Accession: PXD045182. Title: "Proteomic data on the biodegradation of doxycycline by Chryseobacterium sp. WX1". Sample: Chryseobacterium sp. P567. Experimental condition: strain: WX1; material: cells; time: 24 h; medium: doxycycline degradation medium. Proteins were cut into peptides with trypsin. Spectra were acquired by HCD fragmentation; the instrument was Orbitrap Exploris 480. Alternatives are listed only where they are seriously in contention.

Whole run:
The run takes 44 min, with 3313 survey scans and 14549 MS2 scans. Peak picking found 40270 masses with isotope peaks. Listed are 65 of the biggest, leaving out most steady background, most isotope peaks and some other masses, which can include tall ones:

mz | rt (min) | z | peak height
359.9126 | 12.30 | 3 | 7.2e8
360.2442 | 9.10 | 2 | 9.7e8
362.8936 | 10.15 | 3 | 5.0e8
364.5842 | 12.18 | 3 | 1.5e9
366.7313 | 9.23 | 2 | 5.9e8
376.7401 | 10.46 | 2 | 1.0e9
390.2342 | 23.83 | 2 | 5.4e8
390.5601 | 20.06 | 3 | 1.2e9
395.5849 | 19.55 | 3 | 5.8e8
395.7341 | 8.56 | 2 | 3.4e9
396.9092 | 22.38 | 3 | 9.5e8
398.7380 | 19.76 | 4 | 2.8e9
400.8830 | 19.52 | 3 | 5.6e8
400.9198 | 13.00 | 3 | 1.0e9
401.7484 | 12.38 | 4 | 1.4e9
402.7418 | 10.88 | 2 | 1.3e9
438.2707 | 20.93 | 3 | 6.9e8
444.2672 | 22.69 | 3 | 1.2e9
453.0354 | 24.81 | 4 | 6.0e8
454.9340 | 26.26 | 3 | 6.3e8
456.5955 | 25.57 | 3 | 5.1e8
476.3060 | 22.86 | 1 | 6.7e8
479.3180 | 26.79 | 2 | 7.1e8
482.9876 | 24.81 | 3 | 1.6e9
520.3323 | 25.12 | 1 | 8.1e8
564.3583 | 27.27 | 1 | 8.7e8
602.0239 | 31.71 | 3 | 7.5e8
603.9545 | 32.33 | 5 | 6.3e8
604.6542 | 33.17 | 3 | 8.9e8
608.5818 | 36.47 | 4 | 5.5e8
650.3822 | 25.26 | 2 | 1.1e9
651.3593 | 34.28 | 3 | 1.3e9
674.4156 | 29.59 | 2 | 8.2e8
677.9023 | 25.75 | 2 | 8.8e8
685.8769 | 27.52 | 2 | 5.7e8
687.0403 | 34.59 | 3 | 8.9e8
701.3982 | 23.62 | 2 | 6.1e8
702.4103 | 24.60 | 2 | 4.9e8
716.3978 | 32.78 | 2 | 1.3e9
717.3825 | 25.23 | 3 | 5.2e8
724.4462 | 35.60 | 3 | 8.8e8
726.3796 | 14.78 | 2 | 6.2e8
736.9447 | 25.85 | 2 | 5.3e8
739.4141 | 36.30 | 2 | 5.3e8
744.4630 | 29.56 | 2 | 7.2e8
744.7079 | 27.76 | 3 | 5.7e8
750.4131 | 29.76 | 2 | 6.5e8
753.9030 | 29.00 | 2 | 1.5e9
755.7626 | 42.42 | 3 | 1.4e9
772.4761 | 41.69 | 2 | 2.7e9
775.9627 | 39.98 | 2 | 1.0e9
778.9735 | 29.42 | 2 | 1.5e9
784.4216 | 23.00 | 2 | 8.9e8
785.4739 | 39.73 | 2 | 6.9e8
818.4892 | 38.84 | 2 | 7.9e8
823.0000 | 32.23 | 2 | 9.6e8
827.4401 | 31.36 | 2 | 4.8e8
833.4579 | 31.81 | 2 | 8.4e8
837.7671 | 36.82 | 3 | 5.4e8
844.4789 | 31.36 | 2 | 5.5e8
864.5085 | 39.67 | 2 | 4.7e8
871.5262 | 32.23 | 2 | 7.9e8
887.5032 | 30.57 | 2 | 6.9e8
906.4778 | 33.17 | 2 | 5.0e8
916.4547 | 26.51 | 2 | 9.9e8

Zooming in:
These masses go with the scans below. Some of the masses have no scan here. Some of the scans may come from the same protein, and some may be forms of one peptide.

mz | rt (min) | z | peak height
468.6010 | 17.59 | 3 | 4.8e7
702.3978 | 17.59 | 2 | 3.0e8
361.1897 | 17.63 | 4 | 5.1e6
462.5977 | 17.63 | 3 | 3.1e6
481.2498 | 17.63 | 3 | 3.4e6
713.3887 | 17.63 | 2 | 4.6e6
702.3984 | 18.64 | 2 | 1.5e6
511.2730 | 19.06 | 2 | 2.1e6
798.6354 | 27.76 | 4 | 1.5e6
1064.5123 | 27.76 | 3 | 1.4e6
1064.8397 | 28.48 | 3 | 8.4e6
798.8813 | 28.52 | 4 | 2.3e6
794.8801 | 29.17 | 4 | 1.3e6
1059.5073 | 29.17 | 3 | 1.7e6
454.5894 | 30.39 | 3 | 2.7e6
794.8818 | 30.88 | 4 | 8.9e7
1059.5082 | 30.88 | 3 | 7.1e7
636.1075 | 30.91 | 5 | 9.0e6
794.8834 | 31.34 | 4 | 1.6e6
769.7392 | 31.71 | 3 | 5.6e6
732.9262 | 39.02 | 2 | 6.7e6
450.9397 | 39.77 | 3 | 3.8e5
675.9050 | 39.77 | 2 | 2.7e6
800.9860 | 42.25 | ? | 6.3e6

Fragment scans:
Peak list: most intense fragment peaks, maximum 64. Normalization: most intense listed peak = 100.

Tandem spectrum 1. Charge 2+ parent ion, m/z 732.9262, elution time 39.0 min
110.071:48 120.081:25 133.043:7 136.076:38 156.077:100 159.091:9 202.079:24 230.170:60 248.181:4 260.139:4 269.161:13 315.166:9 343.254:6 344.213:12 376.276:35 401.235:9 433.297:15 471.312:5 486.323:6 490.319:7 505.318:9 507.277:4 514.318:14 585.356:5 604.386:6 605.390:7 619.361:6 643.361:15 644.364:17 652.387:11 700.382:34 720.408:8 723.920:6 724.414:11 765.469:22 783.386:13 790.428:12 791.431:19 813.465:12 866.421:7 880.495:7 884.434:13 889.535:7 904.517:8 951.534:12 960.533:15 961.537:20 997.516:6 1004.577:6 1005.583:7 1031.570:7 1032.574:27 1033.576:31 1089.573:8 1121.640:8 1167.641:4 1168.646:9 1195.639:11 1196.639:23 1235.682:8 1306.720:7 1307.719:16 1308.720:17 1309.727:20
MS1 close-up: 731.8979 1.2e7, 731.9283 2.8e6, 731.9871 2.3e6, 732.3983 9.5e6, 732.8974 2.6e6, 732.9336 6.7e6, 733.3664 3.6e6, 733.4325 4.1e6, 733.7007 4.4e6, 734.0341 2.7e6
Peptide: (+229.16)-NGLADLFEK(+229.16)
Match probability: 99%
Source protein: Isocitrate dehydrogenase [NADP] (EG352_06005, A0AAD1DVL9, Chryseobacterium indologenes)
Annotated peaks: 120.081 [immonium F] | 230.170 [cleaved tag] | 344.213 [b1] | 376.276 [y1] | 401.235 [b2] | 486.323 [a3] | 505.318 [y2] | 514.318 [b3] | 585.356 [b4] | 652.387 [y3] | 700.382 [b5] | 723.920 [prec-18(2+)] | 724.414 [prec-17(2+)] | 765.469 [y4] | 813.465 [b6] | 880.495 [y5] | 951.534 [y6] | 960.533 [b7] | 1089.573 [b8] | 1121.640 [y8]

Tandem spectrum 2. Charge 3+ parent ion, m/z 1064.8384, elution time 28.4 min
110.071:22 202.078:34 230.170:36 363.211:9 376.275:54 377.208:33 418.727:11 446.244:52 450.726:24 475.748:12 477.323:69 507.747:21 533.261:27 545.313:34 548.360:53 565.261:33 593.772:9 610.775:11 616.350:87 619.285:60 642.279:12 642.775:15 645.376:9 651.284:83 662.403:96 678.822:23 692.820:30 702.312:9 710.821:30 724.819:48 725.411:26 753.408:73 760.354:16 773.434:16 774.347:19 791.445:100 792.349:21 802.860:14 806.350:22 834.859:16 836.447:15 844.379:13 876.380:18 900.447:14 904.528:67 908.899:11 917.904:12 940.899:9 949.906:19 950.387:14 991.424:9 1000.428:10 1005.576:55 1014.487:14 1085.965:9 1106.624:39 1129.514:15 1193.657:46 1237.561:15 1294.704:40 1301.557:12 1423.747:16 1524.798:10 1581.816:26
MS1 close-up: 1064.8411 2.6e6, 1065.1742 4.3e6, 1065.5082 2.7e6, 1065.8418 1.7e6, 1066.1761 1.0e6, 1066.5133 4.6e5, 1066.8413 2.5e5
Peptide: (+229.16)-TDVAHM(+15.99)NN(+0.98)GDFYGTETSTTLENATK(+229.16)
Match probability: 99%
Source protein: Isocitrate dehydrogenase [NADP] (EG352_06005, A0AAD1DVL9, Chryseobacterium indologenes)
Annotated peaks: 110.071 [immonium H] | 230.170 [cleaved tag] | 376.275 [y1] | 377.208 [b5(2+)] | 446.244 [b2] | 450.726 [b6(2+)] | 477.323 [y2] | 507.747 [b7(2+)] | 545.313 [b3] | 548.360 [y3] | 565.261 [b8(2+)] | 593.772 [b9(2+)] | 616.350 [b4] | 642.279 [b10-18(2+)] | 642.775 [b10-17(2+)] | 645.376 [y4-17] | 651.284 [b10(2+)] | 662.403 [y4] | 724.819 [b11(2+)] | 725.411 [a5] | 753.408 [b5] | 773.434 [y5-18] | 791.445 [y5] | 806.350 [b12(2+)] | 834.859 [b13(2+)] | 836.447 [b6-64] | 876.380 [b14-18(2+)] | 900.447 [b6] | 904.528 [y6] | 940.899 [b15-18(2+)] | 949.906 [b15(2+)] | 991.424 [b16-18(2+)] | 1000.428 [b16(2+)] | 1005.576 [y7] | 1014.487 [b7] | 1085.965 [b18-17(2+)] | 1106.624 [y8] | 1129.514 [b8] | 1193.657 [y9] | 1237.561 [b10-64] | 1294.704 [y10] | 1301.557 [b10] | 1423.747 [y11] | 1524.798 [y12] | 1581.816 [y13]

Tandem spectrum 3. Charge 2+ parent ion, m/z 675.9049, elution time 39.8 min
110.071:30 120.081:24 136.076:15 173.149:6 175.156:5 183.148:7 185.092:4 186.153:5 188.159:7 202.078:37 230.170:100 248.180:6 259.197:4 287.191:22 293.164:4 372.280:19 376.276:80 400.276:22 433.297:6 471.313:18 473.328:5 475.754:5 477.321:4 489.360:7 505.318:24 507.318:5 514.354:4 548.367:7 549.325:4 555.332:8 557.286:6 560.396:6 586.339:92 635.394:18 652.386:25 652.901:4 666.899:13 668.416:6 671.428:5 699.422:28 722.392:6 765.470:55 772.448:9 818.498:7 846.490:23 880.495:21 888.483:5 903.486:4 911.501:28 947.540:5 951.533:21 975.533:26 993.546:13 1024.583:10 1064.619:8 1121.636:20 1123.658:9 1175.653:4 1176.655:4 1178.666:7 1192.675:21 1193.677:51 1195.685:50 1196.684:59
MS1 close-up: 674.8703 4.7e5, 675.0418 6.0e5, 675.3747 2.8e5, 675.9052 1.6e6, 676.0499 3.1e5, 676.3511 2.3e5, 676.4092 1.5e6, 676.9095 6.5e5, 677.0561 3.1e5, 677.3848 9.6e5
Compared with scan 1, the neutral mass is about 114.04 Da lighter. Recurring here: scan 1's y1, y2, y3, y4, y5 and y6. Shifted by that mass: that scan's b2 to 287.191 (b1 here), b3 to 400.276 (b2 here), b4 to 471.313 (b3 here), b5 to 586.339 (b4 here), b6 to 699.422 (b5 here).
Peptide: (+229.16)-GLADLFEK(+229.16)
Match probability: 99%
Source protein: Isocitrate dehydrogenase [NADP] (EG352_06005, A0AAD1DVL9, Chryseobacterium indologenes)
Annotated peaks: 120.081 [immonium F] | 230.170 [cleaved tag] | 259.197 [a1] | 287.191 [b1] | 372.280 [a2] | 376.276 [y1] | 400.276 [b2] | 471.313 [b3] | 505.318 [y2] | 586.339 [b4] | 652.386 [y3] | 666.899 [prec-18(2+)] | 671.428 [a5] | 699.422 [b5] | 765.470 [y4] | 818.498 [a6] | 846.490 [b6] | 880.495 [y5] | 947.540 [a7] | 951.533 [y6] | 975.533 [b7] | 1064.619 [y7]

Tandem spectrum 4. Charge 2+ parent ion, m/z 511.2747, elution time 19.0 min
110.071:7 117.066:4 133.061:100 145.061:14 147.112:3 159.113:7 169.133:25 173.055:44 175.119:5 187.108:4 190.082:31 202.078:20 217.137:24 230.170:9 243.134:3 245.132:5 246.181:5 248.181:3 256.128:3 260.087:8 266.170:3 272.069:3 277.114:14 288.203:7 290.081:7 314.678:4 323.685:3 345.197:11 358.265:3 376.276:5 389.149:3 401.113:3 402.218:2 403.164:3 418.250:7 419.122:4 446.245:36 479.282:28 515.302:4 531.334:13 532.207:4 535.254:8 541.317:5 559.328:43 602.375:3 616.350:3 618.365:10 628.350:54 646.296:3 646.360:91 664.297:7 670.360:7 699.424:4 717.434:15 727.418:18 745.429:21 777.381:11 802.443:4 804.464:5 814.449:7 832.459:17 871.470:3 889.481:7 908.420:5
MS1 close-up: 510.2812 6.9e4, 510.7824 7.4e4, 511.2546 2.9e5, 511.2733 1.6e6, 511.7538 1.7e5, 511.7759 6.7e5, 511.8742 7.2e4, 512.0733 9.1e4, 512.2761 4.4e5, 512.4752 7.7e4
Peptide: (+229.16)-DTISVSGN
Match probability: 90%
Source protein: Isocitrate dehydrogenase [NADP] (EG352_06005, A0AAD1DVL9, Chryseobacterium indologenes)
Annotated peaks: 117.066 [SG-28 internal] | 133.061 [y1] | 145.061 [SG internal] | 159.113 [SV-28 internal] | 173.055 [y2-17] | 187.108 [SV internal] | 190.082 [y2] | 230.170 [cleaved tag] | 260.087 [y3-17] | 277.114 [y3] | 345.197 [b1] | 418.250 [a2] | 446.245 [b2] | 531.334 [a3] | 541.317 [b3-18] | 559.328 [b3] | 618.365 [a4] | 628.350 [b4-18] | 646.360 [b4] | 717.434 [a5] | 727.418 [b5-18] | 745.429 [b5] | 804.464 [a6] | 814.449 [b6-18] | 832.459 [b6] | 871.470 [b7-18] | 889.481 [b7]

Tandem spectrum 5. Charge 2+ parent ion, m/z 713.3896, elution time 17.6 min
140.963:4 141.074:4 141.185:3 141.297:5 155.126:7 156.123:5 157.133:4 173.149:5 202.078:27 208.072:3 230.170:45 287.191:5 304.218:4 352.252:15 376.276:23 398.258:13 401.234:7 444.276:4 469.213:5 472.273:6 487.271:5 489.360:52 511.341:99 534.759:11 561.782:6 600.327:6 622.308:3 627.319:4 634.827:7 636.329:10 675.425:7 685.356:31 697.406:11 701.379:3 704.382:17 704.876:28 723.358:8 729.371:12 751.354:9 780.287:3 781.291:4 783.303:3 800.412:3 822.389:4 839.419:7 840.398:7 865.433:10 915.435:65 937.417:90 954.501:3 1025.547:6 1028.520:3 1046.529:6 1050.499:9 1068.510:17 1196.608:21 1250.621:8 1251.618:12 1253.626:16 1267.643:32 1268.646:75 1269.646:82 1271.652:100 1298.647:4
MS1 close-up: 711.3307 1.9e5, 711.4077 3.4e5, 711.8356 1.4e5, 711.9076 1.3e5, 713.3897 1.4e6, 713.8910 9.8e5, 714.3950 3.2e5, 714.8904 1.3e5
Peptide: (+229.16)-GNAQEADIK(+229.16) and a sodium ion in place of a proton (+21.982 Da), position not fixed by the fragments
Match probability: 90%
Source protein: Isocitrate dehydrogenase [NADP] (EG352_06005, A0AAD1DVL9, Chryseobacterium indologenes)
Annotated peaks: 230.170 [cleaved tag] | 287.191 [b1] | 376.276 [y1] | 401.234 [b2] | 444.276 [a3] | 472.273 [b3] | 489.360 [y2] | 561.782 [y8-17(2+)] | 600.327 [b4] | 675.425 [y4] | 704.382 [prec-18(2+)] | 704.876 [prec-17(2+)] | 723.358 [a5] | 751.354 [b5] | 822.389 [b6] | 937.417 [b7] | 954.501 [y6] | 1025.547 [y7] | 1050.499 [b8]

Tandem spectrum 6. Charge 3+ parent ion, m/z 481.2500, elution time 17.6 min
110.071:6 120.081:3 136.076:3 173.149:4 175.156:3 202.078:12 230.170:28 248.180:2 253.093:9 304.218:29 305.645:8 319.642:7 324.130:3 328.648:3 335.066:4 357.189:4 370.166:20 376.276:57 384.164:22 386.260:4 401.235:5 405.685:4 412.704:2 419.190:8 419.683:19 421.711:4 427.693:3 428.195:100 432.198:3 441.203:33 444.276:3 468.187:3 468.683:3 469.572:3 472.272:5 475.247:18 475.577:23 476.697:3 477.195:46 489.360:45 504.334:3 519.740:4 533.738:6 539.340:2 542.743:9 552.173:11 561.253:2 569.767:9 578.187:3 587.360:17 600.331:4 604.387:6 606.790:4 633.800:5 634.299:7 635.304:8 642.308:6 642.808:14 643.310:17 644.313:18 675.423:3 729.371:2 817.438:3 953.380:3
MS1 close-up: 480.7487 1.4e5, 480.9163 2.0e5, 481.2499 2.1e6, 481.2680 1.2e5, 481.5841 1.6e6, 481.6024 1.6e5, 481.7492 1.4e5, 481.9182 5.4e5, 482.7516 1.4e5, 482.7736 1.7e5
Relative to scan 5, this peptide measures about 15.96 Da heavier. The peaks in common include that scan's b2, b3, b4, y1, y2 and y4. Shifted by that mass: scan 5's b7 to 953.380.
Peptide: (+229.16)-GNAQEADIK(+229.16), carrying a calcium ion in place of two protons (+37.947 Da) at an undetermined site
Match probability: 90%
Source protein: Isocitrate dehydrogenase [NADP] (EG352_06005, A0AAD1DVL9, Chryseobacterium indologenes)
Annotated peaks: 230.170 [cleaved tag] | 376.276 [y1] | 401.235 [b2] | 412.704 [y5-18(2+)] | 421.711 [y5(2+)] | 444.276 [a3] | 472.272 [b3] | 475.247 [prec-18(3+)] | 475.577 [prec-17(3+)] | 489.360 [y2] | 569.767 [y8-17(2+)] | 587.360 [y3-17] | 600.331 [b4] | 604.387 [y3] | 675.423 [y4] | 953.380 [b7]

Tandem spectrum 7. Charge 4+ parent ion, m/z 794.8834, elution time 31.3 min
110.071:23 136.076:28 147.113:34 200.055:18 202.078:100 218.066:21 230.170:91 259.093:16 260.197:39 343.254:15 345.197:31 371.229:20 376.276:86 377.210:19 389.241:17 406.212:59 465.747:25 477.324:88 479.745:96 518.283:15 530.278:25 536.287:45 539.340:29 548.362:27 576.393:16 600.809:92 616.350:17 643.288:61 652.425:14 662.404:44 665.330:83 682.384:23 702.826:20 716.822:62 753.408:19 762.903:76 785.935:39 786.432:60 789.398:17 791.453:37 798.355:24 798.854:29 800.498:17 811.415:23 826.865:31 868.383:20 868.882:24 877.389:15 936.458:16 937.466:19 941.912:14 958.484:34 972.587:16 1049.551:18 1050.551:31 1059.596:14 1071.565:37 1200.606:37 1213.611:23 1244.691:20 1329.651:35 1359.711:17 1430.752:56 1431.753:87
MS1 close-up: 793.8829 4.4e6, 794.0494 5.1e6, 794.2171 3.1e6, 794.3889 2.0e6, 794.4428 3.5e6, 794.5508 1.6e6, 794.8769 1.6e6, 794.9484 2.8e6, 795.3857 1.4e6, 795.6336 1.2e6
Against scan 2, this peptide measures about 15.99 Da lighter. The peaks in common include scan 2's b4, b5, b5(2+), y1, y2, y3, y4 and y5. Shifted by that mass, divided by the ion's charge: scan 2's b10(2+) to 643.288, b11(2+) to 716.822, b12(2+) to 798.355, b13(2+) to 826.865, b15(2+) to 941.912.
Peptide: (+229.16)-TDVAHMNN(+0.98)GDFYGTETSTTLENATK(+229.16)
Match probability: 85%
Competing matches: (+229.16)-TDVAHMN(+0.98)NGDFYGTETSTTLENATK(+229.16) (15%)
Same sequence; the site is what is uncertain.
Source protein: Isocitrate dehydrogenase [NADP] (EG352_06005, A0AAD1DVL9, Chryseobacterium indologenes)
Annotated peaks (top candidate): 110.071 [immonium H] | 136.076 [immonium Y] | 230.170 [cleaved tag] | 376.276 [y1] | 377.210 [b5(2+)] | 477.324 [y2] | 548.362 [y3] | 616.350 [b4] | 643.288 [b10(2+)] | 662.404 [y4] | 716.822 [b11(2+)] | 753.408 [b5] | 762.903 [y12(2+)] | 791.453 [y5] | 798.355 [b12(2+)] | 798.854 [b12(2+)+i] | 826.865 [b13(2+)] | 868.383 [b14-18(2+)] | 868.882 [b14-17(2+)] | 877.389 [b14(2+)] | 937.466 [y15-18(2+)] | 941.912 [b15(2+)]

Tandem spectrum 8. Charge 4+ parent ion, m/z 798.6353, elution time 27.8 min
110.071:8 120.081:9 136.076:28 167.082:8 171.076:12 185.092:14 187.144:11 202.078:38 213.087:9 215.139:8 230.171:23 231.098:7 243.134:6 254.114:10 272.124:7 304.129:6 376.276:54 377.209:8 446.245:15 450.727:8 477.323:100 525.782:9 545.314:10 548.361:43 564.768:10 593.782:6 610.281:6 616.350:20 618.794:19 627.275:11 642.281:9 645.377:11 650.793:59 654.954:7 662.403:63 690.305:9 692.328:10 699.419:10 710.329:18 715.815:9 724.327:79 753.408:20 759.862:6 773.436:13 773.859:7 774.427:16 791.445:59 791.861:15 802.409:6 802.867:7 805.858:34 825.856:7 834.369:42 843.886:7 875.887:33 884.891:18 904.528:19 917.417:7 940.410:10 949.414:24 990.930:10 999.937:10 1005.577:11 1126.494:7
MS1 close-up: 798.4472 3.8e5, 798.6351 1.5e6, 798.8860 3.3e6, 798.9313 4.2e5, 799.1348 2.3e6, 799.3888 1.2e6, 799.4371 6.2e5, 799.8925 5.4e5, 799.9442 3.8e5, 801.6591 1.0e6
Relative to scan 2, the neutral mass is about 0.98 Da lighter. Recurring here: scan 2's b6(2+), y1, y2, y3, y4, y5, y6 and y7. Moved by the same mass, divided by the ion's charge: scan 2's b8(2+) to 564.768, b10(2+) to 650.793, b11(2+) to 724.327, b12(2+) to 805.858, b13(2+) to 834.369.
Peptide: (+229.16)-TDVAHM(+15.99)NNGDFYGTETSTTLENATK(+229.16)
Match probability: 99%
Source protein: Isocitrate dehydrogenase [NADP] (EG352_06005, A0AAD1DVL9, Chryseobacterium indologenes)
Annotated peaks: 110.071 [immonium H] | 120.081 [immonium F] | 136.076 [immonium Y] | 187.144 [TL-28 internal] | 213.087 [TE-18 internal] | 215.139 [TL internal] | 230.171 [cleaved tag] | 231.098 [TE internal] | 243.134 [LE internal] | 376.276 [y1] | 377.209 [b5(2+)] | 446.245 [b2] | 450.727 [b6(2+)] | 477.323 [y2] | 545.314 [b3] | 548.361 [y3] | 564.768 [b8(2+)] | 616.350 [b4] | 642.281 [b10-17(2+)] | 645.377 [y4-17] | 650.793 [b10(2+)] | 662.403 [y4] | 715.815 [b11-17(2+)] | 724.327 [b11(2+)] | 753.408 [b5] | 773.436 [y5-18] | 791.445 [y5] | 805.858 [b12(2+)] | 825.856 [b13-17(2+)] | 834.369 [b13(2+)] | 875.887 [b14-18(2+)] | 884.891 [b14(2+)] | 904.528 [y6] | 940.410 [b15-18(2+)] | 949.414 [b15(2+)] | 990.930 [b16-18(2+)] | 999.937 [b16(2+)] | 1005.577 [y7]

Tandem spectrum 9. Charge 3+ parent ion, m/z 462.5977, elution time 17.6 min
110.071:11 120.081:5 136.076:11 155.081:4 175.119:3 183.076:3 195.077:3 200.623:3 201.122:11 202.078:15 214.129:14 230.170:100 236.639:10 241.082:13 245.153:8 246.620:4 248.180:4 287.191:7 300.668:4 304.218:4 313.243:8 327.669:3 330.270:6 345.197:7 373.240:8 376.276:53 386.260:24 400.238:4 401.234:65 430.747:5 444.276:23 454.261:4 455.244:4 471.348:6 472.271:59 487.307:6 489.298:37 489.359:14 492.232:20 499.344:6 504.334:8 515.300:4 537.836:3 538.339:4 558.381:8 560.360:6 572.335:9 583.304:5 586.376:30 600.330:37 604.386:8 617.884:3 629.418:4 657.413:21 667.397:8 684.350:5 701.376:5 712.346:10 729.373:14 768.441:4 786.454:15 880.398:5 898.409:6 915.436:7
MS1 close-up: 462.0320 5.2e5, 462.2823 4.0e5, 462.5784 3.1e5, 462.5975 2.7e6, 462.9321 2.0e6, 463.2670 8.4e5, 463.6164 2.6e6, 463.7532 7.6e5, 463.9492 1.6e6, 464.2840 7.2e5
Relative to scan 5, the neutral mass is about 39.99 Da lighter. Recurring here: that scan's b1, b2, b3, b4, y1 and y2.
Peptide: (+229.16)-GNAQEAD(-18.01)IK(+229.16)
Match probability: 85%
Source protein: Isocitrate dehydrogenase [NADP] (EG352_06005, A0AAD1DVL9, Chryseobacterium indologenes)
Annotated peaks: 230.170 [cleaved tag] | 287.191 [b1] | 373.240 [a2] | 376.276 [y1] | 401.234 [b2] | 444.276 [a3] | 454.261 [b3-18] | 455.244 [b3-17] | 471.348 [y2-18] | 472.271 [b3] | 489.359 [y2] | 572.335 [a4] | 583.304 [b4-17] | 586.376 [y3] | 600.330 [b4] | 657.413 [y4] | 701.376 [a5] | 712.346 [b5-17] | 729.373 [b5] | 768.441 [y5-18] | 786.454 [y5] | 880.398 [b7-17]

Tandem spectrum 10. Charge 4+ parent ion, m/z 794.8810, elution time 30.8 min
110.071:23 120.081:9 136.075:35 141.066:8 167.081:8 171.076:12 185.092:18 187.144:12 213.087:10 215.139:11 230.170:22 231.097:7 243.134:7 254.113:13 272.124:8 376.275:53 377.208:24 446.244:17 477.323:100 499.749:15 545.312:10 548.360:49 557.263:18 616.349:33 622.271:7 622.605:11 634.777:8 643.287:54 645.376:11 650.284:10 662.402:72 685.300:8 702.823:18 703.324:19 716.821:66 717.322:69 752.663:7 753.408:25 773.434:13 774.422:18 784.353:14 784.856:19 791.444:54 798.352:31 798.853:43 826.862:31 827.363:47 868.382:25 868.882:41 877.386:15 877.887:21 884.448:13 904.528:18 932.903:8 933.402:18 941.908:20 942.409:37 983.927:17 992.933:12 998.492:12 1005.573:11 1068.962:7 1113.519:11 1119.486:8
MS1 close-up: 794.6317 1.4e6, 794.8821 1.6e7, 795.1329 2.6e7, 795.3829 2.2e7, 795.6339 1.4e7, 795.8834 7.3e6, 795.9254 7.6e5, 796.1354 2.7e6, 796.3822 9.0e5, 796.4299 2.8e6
The same precursor as scan 7. Recurring here: scan 7's b13(2+), b14(2+), b15(2+), y1, y2, y3, y4 and y5.
Peptide: (+229.16)-TDVAHMNN(+0.98)GDFYGTETSTTLENATK(+229.16)
Match probability: 99%
Source protein: Isocitrate dehydrogenase [NADP] (EG352_06005, A0AAD1DVL9, Chryseobacterium indologenes)
Annotated peaks: 110.071 [immonium H] | 120.081 [immonium F] | 136.075 [immonium Y] | 187.144 [TL-28 internal] | 213.087 [TE-18 internal] | 215.139 [TL internal] | 230.170 [cleaved tag] | 231.097 [TE internal] | 243.134 [LE internal] | 376.275 [y1] | 377.208 [b5(2+)] | 446.244 [b2] | 477.323 [y2] | 499.749 [b7(2+)] | 545.312 [b3] | 548.360 [y3] | 557.263 [b8(2+)] | 616.349 [b4] | 634.777 [b10-17(2+)] | 643.287 [b10(2+)] | 645.376 [y4-17] | 662.402 [y4] | 716.821 [b11(2+)] | 717.322 [b11(2+)+i] | 753.408 [b5] | 773.434 [y5-18] | 774.422 [y5-17] | 791.444 [y5] | 798.352 [b12(2+)] | 798.853 [b12(2+)+i] | 826.862 [b13(2+)] | 827.363 [b13(2+)+i] | 868.382 [b14-18(2+)] | 868.882 [b14-17(2+)] | 877.386 [b14(2+)] | 877.887 [b14(2+)+i] | 884.448 [b6] | 904.528 [y6] | 932.903 [b15-18(2+)] | 933.402 [b15-17(2+)] | 941.908 [b15(2+)] | 942.409 [b15(2+)+i] | 983.927 [b16-17(2+)] | 998.492 [b7] | 1005.573 [y7] | 1113.519 [b8]

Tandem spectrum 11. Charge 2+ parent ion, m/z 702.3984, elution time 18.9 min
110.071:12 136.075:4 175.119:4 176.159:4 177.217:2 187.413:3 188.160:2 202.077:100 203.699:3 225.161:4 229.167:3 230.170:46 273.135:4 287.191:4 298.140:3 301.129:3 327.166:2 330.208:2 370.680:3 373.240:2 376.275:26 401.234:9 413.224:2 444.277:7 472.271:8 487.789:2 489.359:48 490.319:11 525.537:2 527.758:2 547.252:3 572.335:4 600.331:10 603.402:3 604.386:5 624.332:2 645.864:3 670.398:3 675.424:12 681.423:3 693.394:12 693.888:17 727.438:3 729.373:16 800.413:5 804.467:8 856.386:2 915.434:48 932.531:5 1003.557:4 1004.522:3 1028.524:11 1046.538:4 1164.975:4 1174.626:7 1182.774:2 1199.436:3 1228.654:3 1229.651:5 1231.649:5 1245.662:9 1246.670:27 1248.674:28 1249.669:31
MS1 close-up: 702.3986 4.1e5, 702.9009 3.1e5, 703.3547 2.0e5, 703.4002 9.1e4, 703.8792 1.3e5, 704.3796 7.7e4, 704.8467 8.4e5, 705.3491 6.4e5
Relative to scan 9, this peptide measures about 18.01 Da heavier. Shared peaks include that scan's b1, b2, b3, b4, b5, y1 and y2. Moved by the same mass: that scan's y3 to 604.386, y4 to 675.424, y5 to 804.467.
Peptide: (+229.16)-GNAQEADIK(+229.16)
Match probability: 99%
Source protein: Isocitrate dehydrogenase [NADP] (EG352_06005, A0AAD1DVL9, Chryseobacterium indologenes)
Annotated peaks: 230.170 [cleaved tag] | 287.191 [b1] | 373.240 [a2] | 376.275 [y1] | 401.234 [b2] | 444.277 [a3] | 472.271 [b3] | 489.359 [y2] | 572.335 [a4] | 600.331 [b4] | 604.386 [y3] | 675.424 [y4] | 693.394 [prec-18(2+)] | 693.888 [prec-17(2+)] | 729.373 [b5] | 800.413 [b6] | 804.467 [y5] | 915.434 [b7] | 932.531 [y6] | 1003.557 [y7] | 1028.524 [b8]

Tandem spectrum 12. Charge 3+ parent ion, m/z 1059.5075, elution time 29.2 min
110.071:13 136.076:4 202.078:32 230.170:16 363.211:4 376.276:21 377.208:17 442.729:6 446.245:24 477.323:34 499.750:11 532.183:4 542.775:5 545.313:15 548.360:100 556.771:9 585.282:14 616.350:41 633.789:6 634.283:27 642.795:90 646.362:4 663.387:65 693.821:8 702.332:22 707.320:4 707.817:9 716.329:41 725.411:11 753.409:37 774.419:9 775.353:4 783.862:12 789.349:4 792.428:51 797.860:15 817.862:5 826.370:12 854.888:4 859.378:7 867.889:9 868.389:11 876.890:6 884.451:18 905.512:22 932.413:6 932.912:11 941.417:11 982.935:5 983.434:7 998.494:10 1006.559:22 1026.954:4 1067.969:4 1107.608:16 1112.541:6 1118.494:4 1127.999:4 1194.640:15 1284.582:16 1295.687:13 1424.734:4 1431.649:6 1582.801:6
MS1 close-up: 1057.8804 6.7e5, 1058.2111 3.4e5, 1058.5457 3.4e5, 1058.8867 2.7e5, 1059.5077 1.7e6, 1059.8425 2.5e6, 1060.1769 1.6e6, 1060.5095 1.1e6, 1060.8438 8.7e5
The same neutral mass as scan 7, at another charge, but 2 min earlier. A modification may sit on another residue here, which would move the fragments between the two sites. The peaks in common include scan 7's b4, b5, b5(2+), y1, y2 and y3.
Peptide: (+229.16)-TDVAHMNNGDFYGTETSTTLEN(+0.98)ATK(+229.16)
Match probability: 99%
Source protein: Isocitrate dehydrogenase [NADP] (EG352_06005, A0AAD1DVL9, Chryseobacterium indologenes)
Annotated peaks: 110.071 [immonium H] | 136.076 [immonium Y] | 230.170 [cleaved tag] | 376.276 [y1] | 377.208 [b5(2+)] | 442.729 [b6(2+)] | 446.245 [b2] | 477.323 [y2] | 499.750 [b7(2+)] | 545.313 [b3] | 548.360 [y3] | 556.771 [b8(2+)] | 585.282 [b9(2+)] | 616.350 [b4] | 633.789 [b10-18(2+)] | 634.283 [b10-17(2+)] | 642.795 [b10(2+)] | 646.362 [y4-17] | 663.387 [y4] | 707.320 [b11-18(2+)] | 707.817 [b11-17(2+)] | 716.329 [b11(2+)] | 725.411 [a5] | 753.409 [b5] | 774.419 [y5-18] | 789.349 [b12-17(2+)] | 792.428 [y5] | 797.860 [b12(2+)] | 817.862 [b13-17(2+)] | 826.370 [b13(2+)] | 867.889 [b14-18(2+)] | 868.389 [b14-17(2+)] | 876.890 [b14(2+)] | 884.451 [b6] | 905.512 [y6] | 932.413 [b15-18(2+)] | 932.912 [b15-17(2+)] | 941.417 [b15(2+)] | 982.935 [b16-18(2+)] | 983.434 [b16-17(2+)] | 998.494 [b7] | 1006.559 [y7] | 1107.608 [y8] | 1112.541 [b8] | 1127.999 [b19-17(2+)] | 1194.640 [y9] | 1284.582 [b10] | 1295.687 [y10] | 1424.734 [y11] | 1431.649 [b11] | 1582.801 [y13]

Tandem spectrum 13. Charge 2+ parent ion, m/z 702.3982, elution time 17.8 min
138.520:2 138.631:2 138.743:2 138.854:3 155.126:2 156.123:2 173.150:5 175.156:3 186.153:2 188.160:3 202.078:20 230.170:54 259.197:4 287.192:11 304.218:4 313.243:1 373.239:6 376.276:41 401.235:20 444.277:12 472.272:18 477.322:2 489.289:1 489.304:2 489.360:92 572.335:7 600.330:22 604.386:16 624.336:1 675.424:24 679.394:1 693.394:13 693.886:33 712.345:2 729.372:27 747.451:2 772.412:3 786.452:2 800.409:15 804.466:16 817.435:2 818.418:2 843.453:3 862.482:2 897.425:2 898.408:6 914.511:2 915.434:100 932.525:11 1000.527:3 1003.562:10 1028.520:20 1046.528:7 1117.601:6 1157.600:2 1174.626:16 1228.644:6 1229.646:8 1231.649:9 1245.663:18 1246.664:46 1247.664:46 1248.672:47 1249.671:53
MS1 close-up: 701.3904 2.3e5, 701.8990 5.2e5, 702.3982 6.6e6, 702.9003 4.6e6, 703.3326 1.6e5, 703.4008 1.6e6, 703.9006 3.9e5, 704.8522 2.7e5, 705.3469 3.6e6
The same precursor as scan 11. Recurring here: that scan's b8, y1, y2, y3, y4, y5, y6 and y7.
Peptide: (+229.16)-GNAQEADIK(+229.16)
Match probability: 99%
Source protein: Isocitrate dehydrogenase [NADP] (EG352_06005, A0AAD1DVL9, Chryseobacterium indologenes)
Annotated peaks: 230.170 [cleaved tag] | 259.197 [a1] | 287.192 [b1] | 373.239 [a2] | 376.276 [y1] | 401.235 [b2] | 444.277 [a3] | 472.272 [b3] | 489.360 [y2] | 572.335 [a4] | 600.330 [b4] | 604.386 [y3] | 675.424 [y4] | 693.394 [prec-18(2+)] | 693.886 [prec-17(2+)] | 712.345 [b5-17] | 729.372 [b5] | 772.412 [a6] | 786.452 [y5-18] | 800.409 [b6] | 804.466 [y5] | 897.425 [b7-18] | 898.408 [b7-17] | 914.511 [y6-18] | 915.434 [b7] | 932.525 [y6] | 1000.527 [a8] | 1003.562 [y7] | 1028.520 [b8] | 1117.601 [y8]

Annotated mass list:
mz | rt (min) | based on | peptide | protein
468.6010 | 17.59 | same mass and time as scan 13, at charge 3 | (+229.16)-GNAQEADIK(+229.16) | Isocitrate dehydrogenase [NADP] (A0AAD1DVL9)
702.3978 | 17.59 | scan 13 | (+229.16)-GNAQEADIK(+229.16) | Isocitrate dehydrogenase [NADP] (A0AAD1DVL9)
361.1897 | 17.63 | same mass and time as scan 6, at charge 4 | (+229.16)-GNAQEADIK(+229.16) plus a calcium ion in place of two protons (+37.947 Da), site not determined | Isocitrate dehydrogenase [NADP] (A0AAD1DVL9)
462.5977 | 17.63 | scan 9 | (+229.16)-GNAQEAD(-18.01)IK(+229.16) | Isocitrate dehydrogenase [NADP] (A0AAD1DVL9)
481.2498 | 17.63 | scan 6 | (+229.16)-GNAQEADIK(+229.16), carrying a calcium ion in place of two protons (+37.947 Da) at an undetermined site | Isocitrate dehydrogenase [NADP] (A0AAD1DVL9)
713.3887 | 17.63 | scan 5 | (+229.16)-GNAQEADIK(+229.16) with a sodium ion in place of a proton (+21.982 Da); the site is not settled | Isocitrate dehydrogenase [NADP] (A0AAD1DVL9)
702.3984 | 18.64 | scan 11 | (+229.16)-GNAQEADIK(+229.16) | Isocitrate dehydrogenase [NADP] (A0AAD1DVL9)
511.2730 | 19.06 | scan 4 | (+229.16)-DTISVSGN | Isocitrate dehydrogenase [NADP] (A0AAD1DVL9)
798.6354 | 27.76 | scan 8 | (+229.16)-TDVAHM(+15.99)NNGDFYGTETSTTLENATK(+229.16) | Isocitrate dehydrogenase [NADP] (A0AAD1DVL9)
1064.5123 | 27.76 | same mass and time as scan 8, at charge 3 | (+229.16)-TDVAHM(+15.99)NNGDFYGTETSTTLENATK(+229.16) | Isocitrate dehydrogenase [NADP] (A0AAD1DVL9)
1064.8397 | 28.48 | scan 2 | (+229.16)-TDVAHM(+15.99)NN(+0.98)GDFYGTETSTTLENATK(+229.16) | Isocitrate dehydrogenase [NADP] (A0AAD1DVL9)
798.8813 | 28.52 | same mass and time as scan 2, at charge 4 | (+229.16)-TDVAHM(+15.99)NN(+0.98)GDFYGTETSTTLENATK(+229.16) | Isocitrate dehydrogenase [NADP] (A0AAD1DVL9)
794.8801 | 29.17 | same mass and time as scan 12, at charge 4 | (+229.16)-TDVAHMNNGDFYGTETSTTLEN(+0.98)ATK(+229.16) | Isocitrate dehydrogenase [NADP] (A0AAD1DVL9)
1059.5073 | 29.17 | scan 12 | (+229.16)-TDVAHMNNGDFYGTETSTTLEN(+0.98)ATK(+229.16) | Isocitrate dehydrogenase [NADP] (A0AAD1DVL9)
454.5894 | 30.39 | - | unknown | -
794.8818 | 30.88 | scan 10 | (+229.16)-TDVAHMNN(+0.98)GDFYGTETSTTLENATK(+229.16) | Isocitrate dehydrogenase [NADP] (A0AAD1DVL9)
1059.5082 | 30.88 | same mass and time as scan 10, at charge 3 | (+229.16)-TDVAHMNN(+0.98)GDFYGTETSTTLENATK(+229.16) | Isocitrate dehydrogenase [NADP] (A0AAD1DVL9)
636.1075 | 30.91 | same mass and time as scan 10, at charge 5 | (+229.16)-TDVAHMNN(+0.98)GDFYGTETSTTLENATK(+229.16) | Isocitrate dehydrogenase [NADP] (A0AAD1DVL9)
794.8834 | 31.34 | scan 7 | (+229.16)-TDVAHMNN(+0.98)GDFYGTETSTTLENATK(+229.16) (site uncertain) | Isocitrate dehydrogenase [NADP] (A0AAD1DVL9)
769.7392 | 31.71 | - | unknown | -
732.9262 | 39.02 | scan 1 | (+229.16)-NGLADLFEK(+229.16) | Isocitrate dehydrogenase [NADP] (A0AAD1DVL9)
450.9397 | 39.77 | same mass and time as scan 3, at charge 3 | (+229.16)-GLADLFEK(+229.16) | Isocitrate dehydrogenase [NADP] (A0AAD1DVL9)
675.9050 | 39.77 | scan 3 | (+229.16)-GLADLFEK(+229.16) | Isocitrate dehydrogenase [NADP] (A0AAD1DVL9)
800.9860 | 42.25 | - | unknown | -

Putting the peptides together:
- Scans 1, 2, 3, 4, 5, 6, 7, 8, 9, 10, 11, 12 and 13: 5 peptides of Isocitrate dehydrogenase [NADP] (EG352_06005, A0AAD1DVL9, Chryseobacterium indologenes). These scans cover residues 172-196, 296-304, 307-315 and 536-543 of its 739 residues.